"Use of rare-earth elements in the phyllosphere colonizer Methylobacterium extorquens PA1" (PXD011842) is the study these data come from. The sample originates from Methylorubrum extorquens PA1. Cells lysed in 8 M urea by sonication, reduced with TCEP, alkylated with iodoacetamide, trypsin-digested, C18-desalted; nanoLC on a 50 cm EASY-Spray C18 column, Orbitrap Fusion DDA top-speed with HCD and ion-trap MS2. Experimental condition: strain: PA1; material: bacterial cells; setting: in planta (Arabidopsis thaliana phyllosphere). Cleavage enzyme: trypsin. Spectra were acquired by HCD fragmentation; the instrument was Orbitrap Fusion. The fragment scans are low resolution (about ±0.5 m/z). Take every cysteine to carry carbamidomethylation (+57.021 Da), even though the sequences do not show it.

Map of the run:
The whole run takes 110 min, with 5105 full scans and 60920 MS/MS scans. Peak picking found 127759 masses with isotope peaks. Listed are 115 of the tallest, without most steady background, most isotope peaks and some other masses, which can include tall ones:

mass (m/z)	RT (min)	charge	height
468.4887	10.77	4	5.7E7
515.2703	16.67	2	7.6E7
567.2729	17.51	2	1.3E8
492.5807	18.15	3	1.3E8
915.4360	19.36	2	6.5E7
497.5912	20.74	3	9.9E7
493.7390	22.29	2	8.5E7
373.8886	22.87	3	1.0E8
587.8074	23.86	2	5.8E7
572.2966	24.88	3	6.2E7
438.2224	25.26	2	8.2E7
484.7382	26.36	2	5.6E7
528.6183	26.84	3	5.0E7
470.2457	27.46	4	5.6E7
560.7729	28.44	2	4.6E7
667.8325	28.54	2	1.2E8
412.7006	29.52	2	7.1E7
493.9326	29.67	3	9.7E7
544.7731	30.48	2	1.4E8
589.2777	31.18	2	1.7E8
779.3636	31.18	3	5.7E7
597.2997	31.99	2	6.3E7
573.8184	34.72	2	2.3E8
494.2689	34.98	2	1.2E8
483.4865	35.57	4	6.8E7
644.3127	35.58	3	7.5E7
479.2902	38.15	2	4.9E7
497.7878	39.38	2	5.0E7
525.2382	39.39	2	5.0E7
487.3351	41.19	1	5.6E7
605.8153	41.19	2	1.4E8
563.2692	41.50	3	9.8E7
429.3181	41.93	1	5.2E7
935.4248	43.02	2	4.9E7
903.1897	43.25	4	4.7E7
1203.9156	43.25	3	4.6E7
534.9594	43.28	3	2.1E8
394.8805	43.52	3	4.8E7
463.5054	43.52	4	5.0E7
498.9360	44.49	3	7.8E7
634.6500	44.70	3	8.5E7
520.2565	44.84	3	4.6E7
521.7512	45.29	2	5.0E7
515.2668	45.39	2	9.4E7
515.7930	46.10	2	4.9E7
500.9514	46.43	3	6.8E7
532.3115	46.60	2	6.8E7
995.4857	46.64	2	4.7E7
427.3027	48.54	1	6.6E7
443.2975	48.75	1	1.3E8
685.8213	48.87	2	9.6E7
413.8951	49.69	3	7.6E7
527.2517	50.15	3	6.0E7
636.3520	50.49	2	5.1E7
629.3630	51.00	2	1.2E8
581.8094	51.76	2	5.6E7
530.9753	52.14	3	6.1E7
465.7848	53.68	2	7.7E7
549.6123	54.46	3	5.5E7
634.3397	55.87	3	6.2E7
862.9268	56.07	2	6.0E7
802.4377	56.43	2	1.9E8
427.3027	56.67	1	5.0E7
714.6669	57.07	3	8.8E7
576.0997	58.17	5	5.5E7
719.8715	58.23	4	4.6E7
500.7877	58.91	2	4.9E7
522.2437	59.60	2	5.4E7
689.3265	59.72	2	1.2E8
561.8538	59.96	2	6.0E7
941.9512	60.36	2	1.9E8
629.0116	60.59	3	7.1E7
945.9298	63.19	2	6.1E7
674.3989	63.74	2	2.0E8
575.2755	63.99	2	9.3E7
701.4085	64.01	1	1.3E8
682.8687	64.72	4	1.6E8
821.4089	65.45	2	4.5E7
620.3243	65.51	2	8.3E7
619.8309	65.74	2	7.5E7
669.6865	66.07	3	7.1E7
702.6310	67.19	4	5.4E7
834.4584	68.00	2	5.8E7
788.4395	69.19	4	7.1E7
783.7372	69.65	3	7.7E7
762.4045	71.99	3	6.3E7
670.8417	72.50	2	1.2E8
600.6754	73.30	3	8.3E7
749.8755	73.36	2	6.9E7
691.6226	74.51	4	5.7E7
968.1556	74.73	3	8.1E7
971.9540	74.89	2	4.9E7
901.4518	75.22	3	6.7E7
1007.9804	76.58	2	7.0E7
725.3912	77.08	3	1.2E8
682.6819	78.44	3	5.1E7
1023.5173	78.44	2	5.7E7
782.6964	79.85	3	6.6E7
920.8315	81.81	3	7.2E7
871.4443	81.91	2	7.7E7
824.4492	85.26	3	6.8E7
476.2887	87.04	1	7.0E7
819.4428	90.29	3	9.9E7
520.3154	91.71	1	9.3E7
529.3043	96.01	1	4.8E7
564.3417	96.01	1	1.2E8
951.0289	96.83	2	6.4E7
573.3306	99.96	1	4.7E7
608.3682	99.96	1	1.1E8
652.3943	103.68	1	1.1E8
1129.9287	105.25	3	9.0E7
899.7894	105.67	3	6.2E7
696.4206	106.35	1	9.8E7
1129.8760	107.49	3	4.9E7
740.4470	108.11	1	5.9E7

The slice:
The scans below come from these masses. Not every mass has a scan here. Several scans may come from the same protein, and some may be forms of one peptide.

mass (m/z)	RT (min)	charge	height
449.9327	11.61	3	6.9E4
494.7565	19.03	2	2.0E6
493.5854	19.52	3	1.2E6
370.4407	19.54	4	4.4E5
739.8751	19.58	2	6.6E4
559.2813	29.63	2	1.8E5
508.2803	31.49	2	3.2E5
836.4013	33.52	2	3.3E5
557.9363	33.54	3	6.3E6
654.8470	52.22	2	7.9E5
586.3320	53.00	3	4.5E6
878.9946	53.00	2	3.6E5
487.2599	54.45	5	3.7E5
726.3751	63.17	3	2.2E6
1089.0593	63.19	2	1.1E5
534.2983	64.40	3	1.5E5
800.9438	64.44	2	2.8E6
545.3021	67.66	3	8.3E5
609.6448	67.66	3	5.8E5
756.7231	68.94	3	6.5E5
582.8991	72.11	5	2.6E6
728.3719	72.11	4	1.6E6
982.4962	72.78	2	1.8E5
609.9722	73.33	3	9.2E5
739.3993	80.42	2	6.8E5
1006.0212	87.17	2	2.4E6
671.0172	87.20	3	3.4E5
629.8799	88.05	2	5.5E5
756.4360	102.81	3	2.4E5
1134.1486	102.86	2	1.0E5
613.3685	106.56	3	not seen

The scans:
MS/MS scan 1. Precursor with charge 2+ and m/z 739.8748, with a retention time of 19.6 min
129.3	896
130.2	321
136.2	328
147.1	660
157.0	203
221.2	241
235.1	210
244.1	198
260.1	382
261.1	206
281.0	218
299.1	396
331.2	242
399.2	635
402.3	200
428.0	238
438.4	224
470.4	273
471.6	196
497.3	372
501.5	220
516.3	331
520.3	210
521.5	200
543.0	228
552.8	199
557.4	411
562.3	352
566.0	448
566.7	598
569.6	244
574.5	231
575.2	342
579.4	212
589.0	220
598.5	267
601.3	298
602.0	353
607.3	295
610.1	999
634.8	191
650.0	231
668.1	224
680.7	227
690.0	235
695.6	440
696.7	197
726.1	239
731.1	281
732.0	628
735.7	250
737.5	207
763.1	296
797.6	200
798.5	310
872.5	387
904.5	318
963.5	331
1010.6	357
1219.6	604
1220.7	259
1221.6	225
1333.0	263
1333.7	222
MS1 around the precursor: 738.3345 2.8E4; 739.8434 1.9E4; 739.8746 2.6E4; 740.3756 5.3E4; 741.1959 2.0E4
Peptide call: TCHAHPTLTEAIK (prob. 98%)
Protein: Dihydrolipoyl dehydrogenase (lpd, A0A2N9AUD6, Methylorubrum extorquens)
Annotation: 147.1 y1; 244.1 b2-H2O; 260.1 y2; 331.2 y3; 399.2 b3; 470.4 b4; 607.3 b5; 731.1 prec-H2O²⁺; 872.5 y8; 1219.6 b11; 1220.7 b11+i

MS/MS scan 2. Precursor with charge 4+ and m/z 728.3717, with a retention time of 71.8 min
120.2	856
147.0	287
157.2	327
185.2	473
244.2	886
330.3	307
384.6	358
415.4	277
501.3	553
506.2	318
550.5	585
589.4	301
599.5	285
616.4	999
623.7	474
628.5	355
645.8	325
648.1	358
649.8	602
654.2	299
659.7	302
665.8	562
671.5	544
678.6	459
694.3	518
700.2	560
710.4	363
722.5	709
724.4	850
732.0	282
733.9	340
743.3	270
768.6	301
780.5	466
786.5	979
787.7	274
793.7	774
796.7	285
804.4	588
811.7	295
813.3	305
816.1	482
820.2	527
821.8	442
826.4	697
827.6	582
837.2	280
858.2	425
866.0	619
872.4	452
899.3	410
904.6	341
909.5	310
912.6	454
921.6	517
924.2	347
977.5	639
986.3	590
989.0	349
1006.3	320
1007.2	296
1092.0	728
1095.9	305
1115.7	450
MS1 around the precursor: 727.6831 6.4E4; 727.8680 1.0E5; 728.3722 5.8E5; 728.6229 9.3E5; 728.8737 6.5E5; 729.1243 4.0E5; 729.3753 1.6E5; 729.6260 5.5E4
Peptide call: ALLHASEAFEEANKHFSELGIDVGTPK (prob. 99%)
Protein: Dihydrolipoyl dehydrogenase (lpd, A0A2N9AUD6, Methylorubrum extorquens)
Annotation: 120.2 immonium F; 147.0 y1; 157.2 a2; 185.2 b2; 244.2 y2; 501.3 y5; 599.5 b16³⁺ or y6-NH3; 616.4 y6; 786.5 y8; 821.8 y15²⁺; 837.2 b23³⁺; 921.6 y17²⁺; 986.3 y18²⁺; 1115.7 y11

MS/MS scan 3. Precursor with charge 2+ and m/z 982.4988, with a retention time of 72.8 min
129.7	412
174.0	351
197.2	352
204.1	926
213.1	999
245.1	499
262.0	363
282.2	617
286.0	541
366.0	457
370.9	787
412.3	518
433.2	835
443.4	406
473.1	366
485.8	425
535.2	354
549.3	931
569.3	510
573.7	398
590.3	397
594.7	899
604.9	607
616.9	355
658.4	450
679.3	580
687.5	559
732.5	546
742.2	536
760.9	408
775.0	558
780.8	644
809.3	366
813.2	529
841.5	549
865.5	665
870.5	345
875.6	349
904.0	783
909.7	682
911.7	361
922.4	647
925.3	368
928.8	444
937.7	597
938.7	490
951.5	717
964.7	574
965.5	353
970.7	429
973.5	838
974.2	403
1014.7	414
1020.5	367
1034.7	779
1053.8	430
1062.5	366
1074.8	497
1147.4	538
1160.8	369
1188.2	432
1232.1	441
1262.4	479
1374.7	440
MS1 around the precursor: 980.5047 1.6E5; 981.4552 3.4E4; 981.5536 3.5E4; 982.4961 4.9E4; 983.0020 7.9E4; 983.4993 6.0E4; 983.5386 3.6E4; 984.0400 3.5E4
Peptide call: VPYTEGLGLETVGVATDDK (prob. 90%)
Protein: Dihydrolipoyl dehydrogenase (lpd, A0A2N9AUD6, Methylorubrum extorquens)
Annotation: 197.2 b2; 262.0 y2; 549.3 y5; 590.3 b5; 973.5 prec-H2O²⁺; 1034.7 y10; 1160.8 b11; 1374.7 y14

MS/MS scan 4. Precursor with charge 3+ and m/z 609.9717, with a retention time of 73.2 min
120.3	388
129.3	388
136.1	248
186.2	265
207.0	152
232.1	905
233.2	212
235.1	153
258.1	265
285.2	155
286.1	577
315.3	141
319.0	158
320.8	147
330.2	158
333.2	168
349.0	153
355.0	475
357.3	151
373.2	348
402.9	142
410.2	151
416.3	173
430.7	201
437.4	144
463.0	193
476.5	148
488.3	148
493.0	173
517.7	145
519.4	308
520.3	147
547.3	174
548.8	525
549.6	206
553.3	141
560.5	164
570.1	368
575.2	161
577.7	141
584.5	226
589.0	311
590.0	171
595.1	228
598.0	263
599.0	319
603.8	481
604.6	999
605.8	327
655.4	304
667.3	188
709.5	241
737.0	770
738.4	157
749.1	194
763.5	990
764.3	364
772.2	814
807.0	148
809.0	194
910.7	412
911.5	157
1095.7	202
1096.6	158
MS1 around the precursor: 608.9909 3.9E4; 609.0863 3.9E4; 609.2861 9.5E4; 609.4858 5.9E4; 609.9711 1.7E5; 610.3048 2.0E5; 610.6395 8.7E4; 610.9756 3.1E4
Peptide call: DGIAYNVGKFPFTAN[+0.9840]GR (prob. 98%)
Protein: Dihydrolipoyl dehydrogenase (lpd, A0A2N9AUD6, Methylorubrum extorquens)
Annotation: 120.3 immonium F; 136.1 immonium Y; 232.1 y2; 286.1 b3; 330.2 y3-NH3; 357.3 b4; 519.4 y5; 548.8 y10²⁺; 598.0 y11²⁺; 763.5 y7; 764.3 y7+i; 772.2 y14²⁺; 910.7 y8; 911.5 y8+i; 1095.7 y10; 1096.6 y10+i

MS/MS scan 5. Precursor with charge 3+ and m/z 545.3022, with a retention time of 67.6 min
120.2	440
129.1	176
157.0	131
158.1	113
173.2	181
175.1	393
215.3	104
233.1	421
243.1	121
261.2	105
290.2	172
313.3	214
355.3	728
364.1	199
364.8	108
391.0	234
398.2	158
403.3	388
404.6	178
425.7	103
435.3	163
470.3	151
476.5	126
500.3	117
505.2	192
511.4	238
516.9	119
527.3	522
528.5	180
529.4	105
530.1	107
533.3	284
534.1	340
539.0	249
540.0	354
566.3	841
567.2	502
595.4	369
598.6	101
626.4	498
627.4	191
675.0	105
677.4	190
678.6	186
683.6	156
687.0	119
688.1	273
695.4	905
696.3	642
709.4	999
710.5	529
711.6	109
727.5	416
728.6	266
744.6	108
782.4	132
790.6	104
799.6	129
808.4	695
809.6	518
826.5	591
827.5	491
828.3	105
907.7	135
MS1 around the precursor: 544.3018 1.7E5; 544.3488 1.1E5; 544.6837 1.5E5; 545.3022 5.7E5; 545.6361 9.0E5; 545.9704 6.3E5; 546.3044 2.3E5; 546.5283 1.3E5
Peptide call: RLGAEVTVIEYLDR (prob. 99%)
Protein: Dihydrolipoyl dehydrogenase (lpd, A0A2N9AUD6, Methylorubrum extorquens)
Annotation: 129.1 a1; 175.1 y1; 290.2 y2; 355.3 b7-H2O²⁺; 398.2 b4; 403.3 y3; 470.3 b9²⁺; 527.3 b5; 528.5 b5+i; 566.3 y4; 626.4 b6; 627.4 b6+i; 677.4 y5-H2O; 695.4 y5; 727.5 b7; 808.4 y6; 826.5 b8

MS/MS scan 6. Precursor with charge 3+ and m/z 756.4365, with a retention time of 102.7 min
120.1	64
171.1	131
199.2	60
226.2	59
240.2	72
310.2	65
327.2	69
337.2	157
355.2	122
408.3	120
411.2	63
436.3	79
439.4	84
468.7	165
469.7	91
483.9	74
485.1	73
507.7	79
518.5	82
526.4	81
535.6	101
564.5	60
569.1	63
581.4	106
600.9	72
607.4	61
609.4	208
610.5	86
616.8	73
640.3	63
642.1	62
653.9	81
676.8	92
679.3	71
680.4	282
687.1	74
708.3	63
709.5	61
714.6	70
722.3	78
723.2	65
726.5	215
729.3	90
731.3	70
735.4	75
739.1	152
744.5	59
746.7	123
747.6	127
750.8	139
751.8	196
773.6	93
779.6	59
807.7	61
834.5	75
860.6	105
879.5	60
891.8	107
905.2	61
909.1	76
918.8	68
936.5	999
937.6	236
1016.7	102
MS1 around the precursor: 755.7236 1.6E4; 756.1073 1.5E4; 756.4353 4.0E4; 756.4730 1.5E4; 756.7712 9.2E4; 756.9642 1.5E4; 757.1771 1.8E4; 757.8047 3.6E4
Peptide call: VVPVIEAVAPGLSVPISIDTYK (prob. 90%)
Protein: Dihydropteroate synthase (BK022_03730, A0A1S1P916, Methylorubrum extorquens)
Annotation: 171.1 a2; 199.2 b2; 310.2 y2; 411.2 y3; 468.7 y8²⁺; 518.5 y9²⁺; 526.4 y4; 609.4 a6 or y11-H2O²⁺; 680.4 a7; 726.5 y6; 750.8 prec-H2O³⁺; 860.6 b9-H2O; 936.5 y8; 937.6 y8+i

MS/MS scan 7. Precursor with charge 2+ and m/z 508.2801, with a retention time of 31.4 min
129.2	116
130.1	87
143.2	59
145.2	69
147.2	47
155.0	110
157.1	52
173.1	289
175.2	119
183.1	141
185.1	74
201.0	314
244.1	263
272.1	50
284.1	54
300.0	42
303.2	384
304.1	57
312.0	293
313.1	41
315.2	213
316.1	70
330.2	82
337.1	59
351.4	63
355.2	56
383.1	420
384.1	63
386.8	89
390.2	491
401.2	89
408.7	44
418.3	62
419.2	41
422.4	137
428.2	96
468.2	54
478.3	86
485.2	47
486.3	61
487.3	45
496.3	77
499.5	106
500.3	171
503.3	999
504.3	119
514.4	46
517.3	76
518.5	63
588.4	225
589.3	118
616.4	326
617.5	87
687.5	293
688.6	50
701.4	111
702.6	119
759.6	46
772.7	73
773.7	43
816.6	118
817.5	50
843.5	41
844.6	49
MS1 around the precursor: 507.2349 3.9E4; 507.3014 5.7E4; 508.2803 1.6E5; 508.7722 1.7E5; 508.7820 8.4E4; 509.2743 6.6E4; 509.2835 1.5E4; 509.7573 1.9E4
Peptide call: [+43.0058]-EAALAVDKR (prob. 90%)
Protein: Dihydrolipoyl dehydrogenase (lpd, A0A2N9AUD6, Methylorubrum extorquens)
Annotation: 145.2 a1; 157.1 y1-H2O; 173.1 b1; 175.2 y1; 244.1 b2; 303.2 y2; 315.2 b3; 351.4 y6²⁺; 386.8 y7²⁺; 401.2 y3-NH3; 418.3 y3; 422.4 y8²⁺; 428.2 b4; 499.5 prec-H2O²⁺; 517.3 y4; 588.4 y5; 701.4 y6; 843.5 y8

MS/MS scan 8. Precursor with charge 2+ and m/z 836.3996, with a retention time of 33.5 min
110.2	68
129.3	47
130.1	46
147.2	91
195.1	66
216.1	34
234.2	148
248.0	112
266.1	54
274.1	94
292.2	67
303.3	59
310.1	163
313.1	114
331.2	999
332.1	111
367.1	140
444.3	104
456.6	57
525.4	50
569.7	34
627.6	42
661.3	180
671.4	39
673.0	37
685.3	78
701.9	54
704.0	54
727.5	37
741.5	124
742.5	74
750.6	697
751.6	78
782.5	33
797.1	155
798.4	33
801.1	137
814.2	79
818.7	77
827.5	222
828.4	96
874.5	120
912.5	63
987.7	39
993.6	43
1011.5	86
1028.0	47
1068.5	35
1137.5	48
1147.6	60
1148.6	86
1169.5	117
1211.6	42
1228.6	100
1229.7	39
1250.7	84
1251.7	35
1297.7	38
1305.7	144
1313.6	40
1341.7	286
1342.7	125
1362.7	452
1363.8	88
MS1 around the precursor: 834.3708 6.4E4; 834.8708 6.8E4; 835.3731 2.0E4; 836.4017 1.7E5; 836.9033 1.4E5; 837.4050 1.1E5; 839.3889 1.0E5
Peptide call: ATHGGTCLNVGCIPSK (prob. 99%)
Protein: Dihydrolipoyl dehydrogenase (lpd, A0A2N9AUD6, Methylorubrum extorquens)
Annotation: 110.2 immonium H; 147.2 y1; 216.1 y2-H2O; 234.2 y2; 292.2 b3-H2O; 310.1 b3; 331.2 y3; 367.1 b4; 444.3 y4; 525.4 b6; 661.3 y6; 671.4 b13²⁺; 685.3 b7; 741.5 y14-H2O²⁺; 750.6 y14²⁺; 798.4 b8; 801.1 y15²⁺; 827.5 prec-H2O²⁺; 874.5 y8; 912.5 b9; 993.6 b10-H2O; 1011.5 b10; 1068.5 b11; 1147.6 y10; 1211.6 b12-NH3; 1228.6 b12; 1229.7 b12+i; 1305.7 y12; 1313.6 a13; 1341.7 b13; 1342.7 b13+i; 1362.7 y13; 1363.8 y13+i

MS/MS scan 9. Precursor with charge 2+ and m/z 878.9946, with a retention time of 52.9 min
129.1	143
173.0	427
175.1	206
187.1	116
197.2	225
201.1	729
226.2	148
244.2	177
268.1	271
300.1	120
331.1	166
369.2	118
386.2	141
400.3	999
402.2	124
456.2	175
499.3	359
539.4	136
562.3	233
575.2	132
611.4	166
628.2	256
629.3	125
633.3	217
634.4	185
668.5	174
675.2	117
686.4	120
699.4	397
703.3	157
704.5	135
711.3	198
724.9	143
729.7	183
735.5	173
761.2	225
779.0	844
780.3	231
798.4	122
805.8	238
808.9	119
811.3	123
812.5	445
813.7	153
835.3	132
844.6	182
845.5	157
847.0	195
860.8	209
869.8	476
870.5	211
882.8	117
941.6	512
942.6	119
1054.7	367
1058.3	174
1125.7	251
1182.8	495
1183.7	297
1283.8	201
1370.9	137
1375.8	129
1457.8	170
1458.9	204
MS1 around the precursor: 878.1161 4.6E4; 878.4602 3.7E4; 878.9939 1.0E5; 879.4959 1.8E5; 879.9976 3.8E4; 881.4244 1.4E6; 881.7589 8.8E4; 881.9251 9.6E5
Peptide call: TVVSSTGALELAEVPKR (prob. 99%)
Protein: Dihydrolipoyl dehydrogenase (lpd, A0A2N9AUD6, Methylorubrum extorquens)
Annotation: 173.0 a2; 175.1 y1; 201.1 b2; 300.1 b3; 369.2 b4-H2O; 400.3 y3; 456.2 b5-H2O; 499.3 y4; 575.2 b6; 611.4 y5-NH3; 699.4 y6; 703.3 b8; 729.7 y14²⁺; 779.0 y15²⁺; 798.4 b9-H2O; 812.5 y7; 813.7 y7+i; 869.8 prec-H2O²⁺; 941.6 y8; 942.6 y8+i; 1054.7 y9; 1125.7 y10; 1182.8 y11; 1183.7 y11+i; 1283.8 y12; 1457.8 y14

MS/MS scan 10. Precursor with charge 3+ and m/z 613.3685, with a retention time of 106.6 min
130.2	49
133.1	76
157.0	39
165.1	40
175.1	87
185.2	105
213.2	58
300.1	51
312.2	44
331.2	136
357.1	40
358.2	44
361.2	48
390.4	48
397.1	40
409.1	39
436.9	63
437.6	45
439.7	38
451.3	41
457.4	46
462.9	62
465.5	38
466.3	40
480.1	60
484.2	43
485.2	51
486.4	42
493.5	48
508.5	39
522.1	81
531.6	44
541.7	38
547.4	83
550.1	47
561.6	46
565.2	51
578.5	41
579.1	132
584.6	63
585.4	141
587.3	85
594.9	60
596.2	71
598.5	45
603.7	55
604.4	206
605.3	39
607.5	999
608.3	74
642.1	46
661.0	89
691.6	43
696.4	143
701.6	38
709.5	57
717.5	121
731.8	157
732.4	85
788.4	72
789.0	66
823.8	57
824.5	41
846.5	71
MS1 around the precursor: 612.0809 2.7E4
Peptide call: LVVIGAGVIGLELGSVWR (prob. 99%)
Protein: Dihydrolipoyl dehydrogenase (lpd, A0A2N9AUD6, Methylorubrum extorquens)
Annotation: 175.1 y1; 185.2 a2; 213.2 b2; 312.2 b3; 361.2 y2; 547.4 y4; 587.3 y5-NH3; 604.4 y5; 605.3 y5+i; 607.5 prec-H2O³⁺; 691.6 b8-H2O; 709.5 b8; 717.5 y6; 846.5 y7

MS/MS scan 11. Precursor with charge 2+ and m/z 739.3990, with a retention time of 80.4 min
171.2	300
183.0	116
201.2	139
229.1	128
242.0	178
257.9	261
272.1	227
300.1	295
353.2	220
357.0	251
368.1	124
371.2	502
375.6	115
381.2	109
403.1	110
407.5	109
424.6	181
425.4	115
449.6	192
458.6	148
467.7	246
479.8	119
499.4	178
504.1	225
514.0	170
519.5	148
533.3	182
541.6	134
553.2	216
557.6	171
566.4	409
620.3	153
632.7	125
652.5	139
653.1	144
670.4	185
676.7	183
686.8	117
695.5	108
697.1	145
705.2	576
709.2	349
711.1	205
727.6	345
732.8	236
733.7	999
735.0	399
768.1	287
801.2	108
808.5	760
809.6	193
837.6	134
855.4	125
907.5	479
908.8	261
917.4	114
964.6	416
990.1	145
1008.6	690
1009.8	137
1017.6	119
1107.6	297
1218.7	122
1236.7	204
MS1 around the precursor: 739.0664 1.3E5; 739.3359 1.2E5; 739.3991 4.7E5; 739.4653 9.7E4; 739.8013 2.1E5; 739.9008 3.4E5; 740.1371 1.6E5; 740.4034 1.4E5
Against scan 5, the neutral mass is about 156.10 Da lighter. Recurring here: that scan's y3, y4 and y6. Shifted by that mass: that scan's b4 to 242.0 (b3 here), b5 to 371.2 (b4 here), b8 to 670.4 (b7 here).
Peptide call: LGAEVTVIEYLDR (prob. 99%)
Protein: Dihydrolipoyl dehydrogenase (lpd, A0A2N9AUD6, Methylorubrum extorquens)
Annotation: 171.2 b2; 242.0 b3; 353.2 b4-H2O; 371.2 b4; 403.1 y3; 553.2 b6-H2O; 566.4 y4; 652.5 b7-H2O; 670.4 b7; 808.5 y6; 809.6 y6+i; 907.5 y7; 1008.6 y8; 1107.6 y9; 1218.7 y10-H2O; 1236.7 y10

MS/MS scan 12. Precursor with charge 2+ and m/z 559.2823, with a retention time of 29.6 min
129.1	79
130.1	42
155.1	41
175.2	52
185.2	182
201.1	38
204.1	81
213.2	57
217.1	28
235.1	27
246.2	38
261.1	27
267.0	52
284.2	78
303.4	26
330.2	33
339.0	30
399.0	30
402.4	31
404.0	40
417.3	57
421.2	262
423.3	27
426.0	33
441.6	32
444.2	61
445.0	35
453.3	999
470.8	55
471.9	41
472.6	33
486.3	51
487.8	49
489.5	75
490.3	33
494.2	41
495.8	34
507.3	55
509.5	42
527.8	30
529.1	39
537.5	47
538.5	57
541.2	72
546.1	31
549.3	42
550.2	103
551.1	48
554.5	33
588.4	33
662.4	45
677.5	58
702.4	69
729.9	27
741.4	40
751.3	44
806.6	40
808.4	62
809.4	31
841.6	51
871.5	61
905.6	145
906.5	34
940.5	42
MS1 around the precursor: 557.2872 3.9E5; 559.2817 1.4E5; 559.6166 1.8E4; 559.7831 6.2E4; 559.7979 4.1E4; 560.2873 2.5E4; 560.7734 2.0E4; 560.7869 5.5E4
Peptide call: VLPGM[+15.9949]DGEVGK (prob. 99%)
Protein: Dihydrolipoyl dehydrogenase (lpd, A0A2N9AUD6, Methylorubrum extorquens)
Annotation: 185.2 a2; 204.1 y2; 213.2 b2; 303.4 y3; 453.3 y9²⁺; 489.5 y5; 490.3 y5+i; 550.2 prec-H2O²⁺; 751.3 y7; 808.4 y8; 809.4 y8+i; 905.6 y9; 906.5 y9+i

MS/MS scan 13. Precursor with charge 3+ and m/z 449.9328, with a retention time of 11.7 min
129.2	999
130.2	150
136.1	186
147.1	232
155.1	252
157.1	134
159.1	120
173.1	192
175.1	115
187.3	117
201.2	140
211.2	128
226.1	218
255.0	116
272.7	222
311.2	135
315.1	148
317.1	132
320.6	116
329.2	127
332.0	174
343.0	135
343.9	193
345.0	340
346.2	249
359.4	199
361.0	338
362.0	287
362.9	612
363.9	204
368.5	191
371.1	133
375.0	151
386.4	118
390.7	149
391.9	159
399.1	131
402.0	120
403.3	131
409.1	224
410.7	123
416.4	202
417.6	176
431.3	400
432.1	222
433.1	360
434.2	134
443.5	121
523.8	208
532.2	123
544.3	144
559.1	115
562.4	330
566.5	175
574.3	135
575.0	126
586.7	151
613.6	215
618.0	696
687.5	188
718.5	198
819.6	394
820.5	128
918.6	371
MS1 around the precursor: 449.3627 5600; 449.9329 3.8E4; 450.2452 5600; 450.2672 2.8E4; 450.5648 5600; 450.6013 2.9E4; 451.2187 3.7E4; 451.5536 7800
Peptide call: LSTKVTGVETGKK (prob. 99%)
Protein: Dihydrolipoyl dehydrogenase (lpd, A0A2N9AUD6, Methylorubrum extorquens)
Annotation: 129.2 y1-H2O; 147.1 y1; 173.1 a2; 201.2 b2; 410.7 y8²⁺; 416.4 y4-NH3; 433.1 y4; 434.2 y4+i; 562.4 y5; 618.0 y12²⁺; 687.5 b7; 718.5 y7; 819.6 y8; 820.5 y8+i; 918.6 y9

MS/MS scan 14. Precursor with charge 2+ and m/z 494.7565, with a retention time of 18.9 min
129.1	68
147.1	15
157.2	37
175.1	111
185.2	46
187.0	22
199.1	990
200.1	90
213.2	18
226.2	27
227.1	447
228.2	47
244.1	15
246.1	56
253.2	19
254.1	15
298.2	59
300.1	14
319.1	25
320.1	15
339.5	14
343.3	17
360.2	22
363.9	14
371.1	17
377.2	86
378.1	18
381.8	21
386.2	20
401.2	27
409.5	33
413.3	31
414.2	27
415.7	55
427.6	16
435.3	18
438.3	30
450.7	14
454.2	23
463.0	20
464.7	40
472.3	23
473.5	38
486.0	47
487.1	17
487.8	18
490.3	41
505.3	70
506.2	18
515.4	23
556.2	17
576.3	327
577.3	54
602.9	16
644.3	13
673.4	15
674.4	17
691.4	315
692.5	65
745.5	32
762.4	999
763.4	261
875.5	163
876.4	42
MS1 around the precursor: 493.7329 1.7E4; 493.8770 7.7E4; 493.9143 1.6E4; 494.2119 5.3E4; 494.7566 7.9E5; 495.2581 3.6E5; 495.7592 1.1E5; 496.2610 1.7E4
Peptide call: ILADAQSDR (prob. 99%)
Protein: Dihydrolipoyl dehydrogenase (lpd, A0A2N9AUD6, Methylorubrum extorquens)
Annotation: 157.2 y1-H2O; 175.1 y1; 199.1 a2; 227.1 b2; 298.2 b3; 360.2 y3-NH3; 377.2 y3; 378.1 y3+i; 381.8 y7²⁺; 413.3 b4; 438.3 y8²⁺; 486.0 prec-H2O²⁺; 505.3 y4; 506.2 y4+i; 576.3 y5; 577.3 y5+i; 691.4 y6; 692.5 y6+i; 762.4 y7; 763.4 y7+i; 875.5 y8; 876.4 y8+i

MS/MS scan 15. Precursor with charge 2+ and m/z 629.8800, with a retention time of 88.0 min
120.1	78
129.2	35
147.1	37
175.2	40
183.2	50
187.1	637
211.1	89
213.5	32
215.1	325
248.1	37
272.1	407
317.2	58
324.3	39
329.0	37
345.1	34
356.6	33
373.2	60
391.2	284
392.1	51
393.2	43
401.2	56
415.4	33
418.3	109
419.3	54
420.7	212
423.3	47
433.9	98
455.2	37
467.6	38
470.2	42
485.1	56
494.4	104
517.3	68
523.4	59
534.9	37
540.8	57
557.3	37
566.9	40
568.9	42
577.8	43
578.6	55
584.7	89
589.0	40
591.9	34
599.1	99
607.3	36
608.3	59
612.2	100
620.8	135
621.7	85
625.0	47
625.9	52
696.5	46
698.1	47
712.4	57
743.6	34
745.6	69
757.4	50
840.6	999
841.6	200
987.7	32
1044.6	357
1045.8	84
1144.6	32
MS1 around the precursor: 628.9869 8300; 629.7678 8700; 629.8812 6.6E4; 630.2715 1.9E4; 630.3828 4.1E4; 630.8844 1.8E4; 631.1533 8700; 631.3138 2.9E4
Peptide call: TLGFPLLVGVSR (prob. 99%)
Protein: Dihydropteroate synthase (BK022_03730, A0A1S1P916, Methylorubrum extorquens)
Annotation: 120.1 immonium F; 175.2 y1; 187.1 a2; 215.1 b2; 272.1 b3; 391.2 a4; 418.3 y4; 420.7 y8²⁺; 494.4 y9²⁺; 517.3 y5; 620.8 prec-H2O²⁺; 743.6 y7; 840.6 y8; 987.7 y9; 1044.6 y10; 1045.8 y10+i

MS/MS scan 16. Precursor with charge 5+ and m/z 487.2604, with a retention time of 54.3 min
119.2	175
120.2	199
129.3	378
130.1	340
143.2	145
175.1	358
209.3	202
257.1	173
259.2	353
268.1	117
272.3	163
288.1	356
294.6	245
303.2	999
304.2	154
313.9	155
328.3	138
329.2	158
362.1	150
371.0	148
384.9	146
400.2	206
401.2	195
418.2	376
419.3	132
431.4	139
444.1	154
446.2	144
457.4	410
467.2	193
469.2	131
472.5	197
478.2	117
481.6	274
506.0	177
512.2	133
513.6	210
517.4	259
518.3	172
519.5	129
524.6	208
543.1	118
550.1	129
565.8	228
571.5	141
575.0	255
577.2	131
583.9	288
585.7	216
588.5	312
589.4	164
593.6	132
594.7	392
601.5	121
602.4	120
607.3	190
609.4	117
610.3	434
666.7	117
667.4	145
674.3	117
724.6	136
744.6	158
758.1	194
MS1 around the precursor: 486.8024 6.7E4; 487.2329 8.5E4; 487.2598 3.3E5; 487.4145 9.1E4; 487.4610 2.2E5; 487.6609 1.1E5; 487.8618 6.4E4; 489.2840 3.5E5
Compared with scan 7, this peptide measures about 1416.72 Da heavier. The peaks in common include scan 7's y1, y2, y3, y4 and y5.
Peptide call: TCHAHPTLTEAIKEAALAVDKR (prob. 99%)
Protein: Dihydrolipoyl dehydrogenase (lpd, A0A2N9AUD6, Methylorubrum extorquens)
Annotation: 175.1 y1; 259.2 y4²⁺; 303.2 y2; 418.2 y3; 419.3 y3+i; 517.4 y4; 575.0 b10²⁺; 588.5 y5; 607.3 b5; 610.3 b11²⁺; 758.1 y14²⁺

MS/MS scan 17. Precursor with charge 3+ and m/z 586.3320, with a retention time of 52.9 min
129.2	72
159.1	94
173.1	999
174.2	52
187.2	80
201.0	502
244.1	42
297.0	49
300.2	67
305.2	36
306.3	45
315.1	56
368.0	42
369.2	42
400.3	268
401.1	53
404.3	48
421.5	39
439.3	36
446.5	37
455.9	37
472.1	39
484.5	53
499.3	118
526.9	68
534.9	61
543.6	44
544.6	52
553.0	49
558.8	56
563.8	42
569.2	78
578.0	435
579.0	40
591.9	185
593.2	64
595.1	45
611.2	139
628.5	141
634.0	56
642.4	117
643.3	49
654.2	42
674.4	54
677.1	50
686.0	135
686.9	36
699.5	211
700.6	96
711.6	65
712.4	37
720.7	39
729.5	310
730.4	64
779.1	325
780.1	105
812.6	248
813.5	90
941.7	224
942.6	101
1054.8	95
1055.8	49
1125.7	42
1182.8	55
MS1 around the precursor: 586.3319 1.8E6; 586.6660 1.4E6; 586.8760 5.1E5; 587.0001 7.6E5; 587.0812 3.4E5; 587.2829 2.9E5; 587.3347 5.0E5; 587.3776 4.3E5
The same neutral mass as scan 9, at another charge and at about the same time. Shared peaks include that scan's y6, y7, y8, y9, y10, y11, y14²⁺ and y15²⁺.
Peptide call: TVVSSTGALELAEVPKR (prob. 99%)
Protein: Dihydrolipoyl dehydrogenase (lpd, A0A2N9AUD6, Methylorubrum extorquens)
Annotation: 173.1 a2; 201.0 b2; 300.2 b3; 400.3 y3; 401.1 y3+i; 499.3 y4; 591.9 y11²⁺; 628.5 y5; 642.4 y12²⁺; 686.0 y13²⁺; 699.5 y6; 700.6 y6+i; 729.5 y14²⁺; 779.1 y15²⁺; 812.6 y7; 813.5 y7+i; 941.7 y8; 942.6 y8+i; 1054.8 y9; 1055.8 y9+i; 1125.7 y10; 1182.8 y11

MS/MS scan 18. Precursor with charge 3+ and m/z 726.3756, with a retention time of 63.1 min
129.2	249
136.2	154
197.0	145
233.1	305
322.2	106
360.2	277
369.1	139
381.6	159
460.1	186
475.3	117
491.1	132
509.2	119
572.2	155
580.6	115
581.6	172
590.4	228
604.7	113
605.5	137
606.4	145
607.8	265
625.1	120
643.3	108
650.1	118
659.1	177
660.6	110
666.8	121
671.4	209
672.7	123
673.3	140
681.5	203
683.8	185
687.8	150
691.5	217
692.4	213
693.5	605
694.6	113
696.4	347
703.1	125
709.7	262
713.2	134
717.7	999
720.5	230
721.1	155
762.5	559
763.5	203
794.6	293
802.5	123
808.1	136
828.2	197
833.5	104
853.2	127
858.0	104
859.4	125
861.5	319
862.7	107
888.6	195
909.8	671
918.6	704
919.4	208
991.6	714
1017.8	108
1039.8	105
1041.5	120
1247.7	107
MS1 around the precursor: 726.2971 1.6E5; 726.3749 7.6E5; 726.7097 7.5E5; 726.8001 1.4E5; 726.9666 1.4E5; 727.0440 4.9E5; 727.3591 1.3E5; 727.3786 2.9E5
Against scan 3, the neutral mass is about 213.12 Da heavier. Shared peaks include scan 3's b2. Shifted by that mass: that scan's y2 to 475.3 (y4 here), y5 to 762.5 (y7 here), y10 to 1247.7 (y12 here).
Peptide call: VPYTEGLGLETVGVATDDKGR (prob. 99%)
Protein: Dihydrolipoyl dehydrogenase (lpd, A0A2N9AUD6, Methylorubrum extorquens)
Annotation: 136.2 immonium Y; 197.0 b2; 360.2 b3 or y3; 475.3 y4; 590.4 y5 or b5; 650.1 b13-H2O²⁺; 659.1 b13²⁺; 691.5 y6; 693.5 y20³⁺; 709.7 y14²⁺; 720.5 prec-H2O³⁺; 762.5 y7; 763.5 y7+i; 794.6 y16²⁺ or b16²⁺; 861.5 y8; 862.7 y8+i; 909.8 y18²⁺ or b18²⁺; 918.6 y9; 919.4 y9+i; 1017.8 y10; 1039.8 y20²⁺; 1247.7 y12

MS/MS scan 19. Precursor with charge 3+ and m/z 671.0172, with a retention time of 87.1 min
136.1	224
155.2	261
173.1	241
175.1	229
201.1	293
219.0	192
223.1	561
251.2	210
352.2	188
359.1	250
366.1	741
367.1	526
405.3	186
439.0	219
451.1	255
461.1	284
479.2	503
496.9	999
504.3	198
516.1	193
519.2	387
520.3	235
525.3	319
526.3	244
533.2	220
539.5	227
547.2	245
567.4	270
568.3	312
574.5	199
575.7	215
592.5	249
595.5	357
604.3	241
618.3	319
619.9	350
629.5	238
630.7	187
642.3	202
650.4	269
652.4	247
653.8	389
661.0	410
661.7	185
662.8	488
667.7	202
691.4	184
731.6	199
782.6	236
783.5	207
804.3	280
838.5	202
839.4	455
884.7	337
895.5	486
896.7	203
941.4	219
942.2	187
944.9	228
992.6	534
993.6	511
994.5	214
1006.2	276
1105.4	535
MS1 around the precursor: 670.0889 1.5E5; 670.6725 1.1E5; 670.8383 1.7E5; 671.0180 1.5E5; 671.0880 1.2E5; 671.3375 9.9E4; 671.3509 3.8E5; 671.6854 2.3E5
Peptide call: SYDLIVIGTGPGGYVCAIR (prob. 99%)
Protein: Dihydrolipoyl dehydrogenase (lpd, A0A2N9AUD6, Methylorubrum extorquens)
Annotation: 136.1 immonium Y; 175.1 y1; 223.1 a2; 359.1 y3; 366.1 b3; 479.2 b4; 496.9 y9²⁺; 519.2 y4; 525.3 y10²⁺; 575.7 y11²⁺; 604.3 y12²⁺; 618.3 y5; 661.0 y13²⁺; 691.4 b6; 804.3 b7; 838.5 y7; 895.5 y8; 896.7 y8+i

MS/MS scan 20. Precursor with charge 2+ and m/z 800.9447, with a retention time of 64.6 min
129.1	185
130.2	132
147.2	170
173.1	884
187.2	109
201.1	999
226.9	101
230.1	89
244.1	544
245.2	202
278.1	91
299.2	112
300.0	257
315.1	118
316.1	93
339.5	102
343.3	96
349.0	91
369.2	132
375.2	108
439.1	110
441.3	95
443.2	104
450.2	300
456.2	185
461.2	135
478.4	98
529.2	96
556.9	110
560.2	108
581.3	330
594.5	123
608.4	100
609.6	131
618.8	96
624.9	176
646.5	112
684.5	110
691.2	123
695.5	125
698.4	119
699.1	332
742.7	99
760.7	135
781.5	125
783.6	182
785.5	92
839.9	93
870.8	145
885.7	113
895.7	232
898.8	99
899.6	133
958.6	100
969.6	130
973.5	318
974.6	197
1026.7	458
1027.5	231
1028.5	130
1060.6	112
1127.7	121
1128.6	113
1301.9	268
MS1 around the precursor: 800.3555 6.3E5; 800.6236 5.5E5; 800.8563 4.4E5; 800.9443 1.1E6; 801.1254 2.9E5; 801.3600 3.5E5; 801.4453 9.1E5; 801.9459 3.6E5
Relative to scan 17, this peptide measures about 156.10 Da lighter. Shared peaks include that scan's b2 and b3. Moved by the same mass: that scan's y3 to 244.1 (y2 here), y4 to 343.3 (y3 here), y8 to 785.5 (y7 here), y9 to 898.8 (y8 here), y10 to 969.6 (y9 here).
Peptide call: TVVSSTGALELAEVPK (prob. 99%)
Protein: Dihydrolipoyl dehydrogenase (lpd, A0A2N9AUD6, Methylorubrum extorquens)
Annotation: 129.1 y1-H2O; 147.2 y1; 173.1 a2; 201.1 b2; 244.1 y2; 300.0 b3; 343.3 y3; 369.2 b4-H2O; 450.2 y8²⁺; 456.2 b5-H2O; 785.5 y7; 898.8 y8; 969.6 y9; 1026.7 y10; 1027.5 y10+i; 1127.7 y11; 1301.9 y13

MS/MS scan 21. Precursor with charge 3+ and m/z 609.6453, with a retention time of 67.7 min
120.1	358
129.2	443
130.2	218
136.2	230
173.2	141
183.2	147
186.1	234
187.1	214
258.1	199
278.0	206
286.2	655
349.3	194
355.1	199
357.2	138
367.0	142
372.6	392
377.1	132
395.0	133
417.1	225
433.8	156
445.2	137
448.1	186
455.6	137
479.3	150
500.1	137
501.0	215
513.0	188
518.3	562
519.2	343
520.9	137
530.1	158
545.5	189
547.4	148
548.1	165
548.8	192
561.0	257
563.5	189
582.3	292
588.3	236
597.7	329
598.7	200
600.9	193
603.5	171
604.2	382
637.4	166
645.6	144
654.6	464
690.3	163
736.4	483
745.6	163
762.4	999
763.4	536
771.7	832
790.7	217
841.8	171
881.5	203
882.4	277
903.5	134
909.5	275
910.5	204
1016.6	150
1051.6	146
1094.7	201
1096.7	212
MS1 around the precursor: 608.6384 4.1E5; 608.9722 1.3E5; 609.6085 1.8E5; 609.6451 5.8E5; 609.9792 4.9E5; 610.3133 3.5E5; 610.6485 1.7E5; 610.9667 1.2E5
Against scan 4, the neutral mass is about 0.98 Da lighter. Shared peaks include scan 4's b3, b4 and y11²⁺.
Peptide call: DGIAYNVGKFPFTANGR (prob. 99%)
Protein: Dihydrolipoyl dehydrogenase (lpd, A0A2N9AUD6, Methylorubrum extorquens)
Annotation: 120.1 immonium F; 136.2 immonium Y; 173.2 b2; 258.1 a3; 286.2 b3; 357.2 b4; 455.6 y8²⁺; 518.3 y5; 548.1 y10²⁺; 597.7 y11²⁺; 654.6 y12²⁺; 736.4 y13²⁺; 762.4 y7; 763.4 y7+i; 771.7 y14²⁺; 909.5 y8; 910.5 y8+i; 1094.7 y10

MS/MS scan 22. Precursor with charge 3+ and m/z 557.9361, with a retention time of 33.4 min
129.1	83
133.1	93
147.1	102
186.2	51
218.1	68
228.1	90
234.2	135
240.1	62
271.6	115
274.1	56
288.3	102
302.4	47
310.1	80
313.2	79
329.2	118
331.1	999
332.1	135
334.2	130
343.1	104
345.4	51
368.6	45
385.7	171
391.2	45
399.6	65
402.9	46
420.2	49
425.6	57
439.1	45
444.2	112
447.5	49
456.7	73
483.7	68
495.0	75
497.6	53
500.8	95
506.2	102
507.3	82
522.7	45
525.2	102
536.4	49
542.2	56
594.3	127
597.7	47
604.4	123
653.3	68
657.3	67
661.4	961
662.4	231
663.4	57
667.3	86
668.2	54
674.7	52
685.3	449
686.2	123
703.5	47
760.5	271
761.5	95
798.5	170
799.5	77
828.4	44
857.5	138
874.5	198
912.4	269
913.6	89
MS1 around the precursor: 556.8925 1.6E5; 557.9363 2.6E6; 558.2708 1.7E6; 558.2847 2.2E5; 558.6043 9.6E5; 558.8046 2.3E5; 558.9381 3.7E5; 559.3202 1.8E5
Same neutral mass as scan 8, in a different charge state and at about the same time. Shared peaks include scan 8's b8, b9, y1, y2, y3, y4, y6 and y8.
Peptide call: ATHGGTCLNVGCIPSK (prob. 99%)
Protein: Dihydrolipoyl dehydrogenase (lpd, A0A2N9AUD6, Methylorubrum extorquens)
Annotation: 129.1 y1-H2O; 147.1 y1; 234.2 y2; 310.1 b3; 313.2 y3-H2O; 331.1 y3; 343.1 b7²⁺; 444.2 y4; 456.7 b9²⁺; 500.8 y14³⁺; 506.2 b10²⁺; 525.2 b6; 604.4 y5; 653.3 y12²⁺; 661.4 y6; 662.4 y6+i; 667.3 b7-H2O; 685.3 b7; 686.2 b7+i; 760.5 y7; 761.5 y7+i; 798.5 b8; 799.5 b8+i; 857.5 y8-NH3; 874.5 y8; 912.4 b9; 913.6 b9+i

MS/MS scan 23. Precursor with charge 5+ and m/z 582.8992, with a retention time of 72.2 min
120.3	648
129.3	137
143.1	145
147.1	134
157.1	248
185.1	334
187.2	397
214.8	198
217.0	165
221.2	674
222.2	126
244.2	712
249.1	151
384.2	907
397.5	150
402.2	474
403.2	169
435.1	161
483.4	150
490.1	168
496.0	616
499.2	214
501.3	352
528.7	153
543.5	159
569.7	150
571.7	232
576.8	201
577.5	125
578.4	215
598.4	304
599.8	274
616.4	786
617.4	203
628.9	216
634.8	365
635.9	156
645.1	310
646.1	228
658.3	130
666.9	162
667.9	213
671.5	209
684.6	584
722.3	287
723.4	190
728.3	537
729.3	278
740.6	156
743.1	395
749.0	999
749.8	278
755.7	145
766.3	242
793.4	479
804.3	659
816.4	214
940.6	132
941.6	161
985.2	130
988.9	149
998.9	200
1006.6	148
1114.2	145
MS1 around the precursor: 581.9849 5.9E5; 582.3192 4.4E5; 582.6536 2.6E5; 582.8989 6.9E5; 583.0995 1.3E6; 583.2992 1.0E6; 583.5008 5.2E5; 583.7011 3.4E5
Same neutral mass as scan 2, at another charge and at about the same time. Shared peaks include scan 2's b2, y1, y2, y5 and y6.
Peptide call: ALLHASEAFEEANKHFSELGIDVGTPK (prob. 99%)
Protein: Dihydrolipoyl dehydrogenase (lpd, A0A2N9AUD6, Methylorubrum extorquens)
Annotation: 120.3 immonium F; 147.1 y1; 157.1 a2; 185.1 b2; 244.2 y2; 384.2 y4-H2O; 402.2 y4; 403.2 y4+i; 435.1 b4; 501.3 y5; 571.7 y16³⁺; 599.8 b11²⁺; 616.4 y6; 617.4 y6+i; 722.3 b7; 728.3 b20³⁺; 793.4 b8; 804.3 b22³⁺; 940.6 b9; 1006.6 b18²⁺

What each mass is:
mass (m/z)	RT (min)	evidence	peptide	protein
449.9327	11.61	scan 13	LSTKVTGVETGKK	lpd
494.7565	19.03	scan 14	ILADAQSDR	lpd
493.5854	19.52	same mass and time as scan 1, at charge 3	TCHAHPTLTEAIK	lpd
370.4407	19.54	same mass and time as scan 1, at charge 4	TCHAHPTLTEAIK	lpd
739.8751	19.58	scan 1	TCHAHPTLTEAIK	lpd
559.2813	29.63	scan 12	VLPGM[+15.9949]DGEVGK	lpd
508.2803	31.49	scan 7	[+43.0058]-EAALAVDKR	lpd
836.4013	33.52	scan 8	ATHGGTCLNVGCIPSK	lpd
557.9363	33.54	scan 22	ATHGGTCLNVGCIPSK	lpd
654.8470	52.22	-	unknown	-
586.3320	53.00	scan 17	TVVSSTGALELAEVPKR	lpd
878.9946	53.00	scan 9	TVVSSTGALELAEVPKR	lpd
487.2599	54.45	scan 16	TCHAHPTLTEAIKEAALAVDKR	lpd
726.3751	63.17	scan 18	VPYTEGLGLETVGVATDDKGR	lpd
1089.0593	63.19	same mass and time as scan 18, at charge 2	VPYTEGLGLETVGVATDDKGR	lpd
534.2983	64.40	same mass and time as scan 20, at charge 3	TVVSSTGALELAEVPK	lpd
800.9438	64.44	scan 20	TVVSSTGALELAEVPK	lpd
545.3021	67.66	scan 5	RLGAEVTVIEYLDR	lpd
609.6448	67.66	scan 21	DGIAYNVGKFPFTANGR	lpd
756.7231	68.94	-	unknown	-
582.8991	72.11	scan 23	ALLHASEAFEEANKHFSELGIDVGTPK	lpd
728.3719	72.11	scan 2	ALLHASEAFEEANKHFSELGIDVGTPK	lpd
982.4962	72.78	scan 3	VPYTEGLGLETVGVATDDK	lpd
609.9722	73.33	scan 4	DGIAYNVGKFPFTAN[+0.9840]GR	lpd
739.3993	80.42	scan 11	LGAEVTVIEYLDR	lpd
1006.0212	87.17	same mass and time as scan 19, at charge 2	SYDLIVIGTGPGGYVCAIR	lpd
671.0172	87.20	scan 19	SYDLIVIGTGPGGYVCAIR	lpd
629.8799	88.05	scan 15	TLGFPLLVGVSR	Dihydropteroate synthase (A0A1S1P916)
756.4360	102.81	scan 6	VVPVIEAVAPGLSVPISIDTYK	Dihydropteroate synthase (A0A1S1P916)
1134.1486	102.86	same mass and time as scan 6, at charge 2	VVPVIEAVAPGLSVPISIDTYK	Dihydropteroate synthase (A0A1S1P916)
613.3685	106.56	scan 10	LVVIGAGVIGLELGSVWR	lpd

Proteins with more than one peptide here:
- Scans 1, 2, 3, 4, 5, 7, 8, 9, 10, 11, 12, 13, 14, 16, 17, 18, 19, 20, 21, 22 and 23: 17 peptides of Dihydrolipoyl dehydrogenase (lpd, A0A2N9AUD6, Methylorubrum extorquens). These scans cover residues 2-20, 35-77, 159-218, 233-245, 275-295, 371-387, 400-408 and 442-463 of its 467 residues.
- Scans 6 and 15: 2 peptides of Dihydropteroate synthase (BK022_03730, A0A1S1P916, Methylorubrum extorquens). These scans cover residues 86-107 and 212-223 of its 289 residues.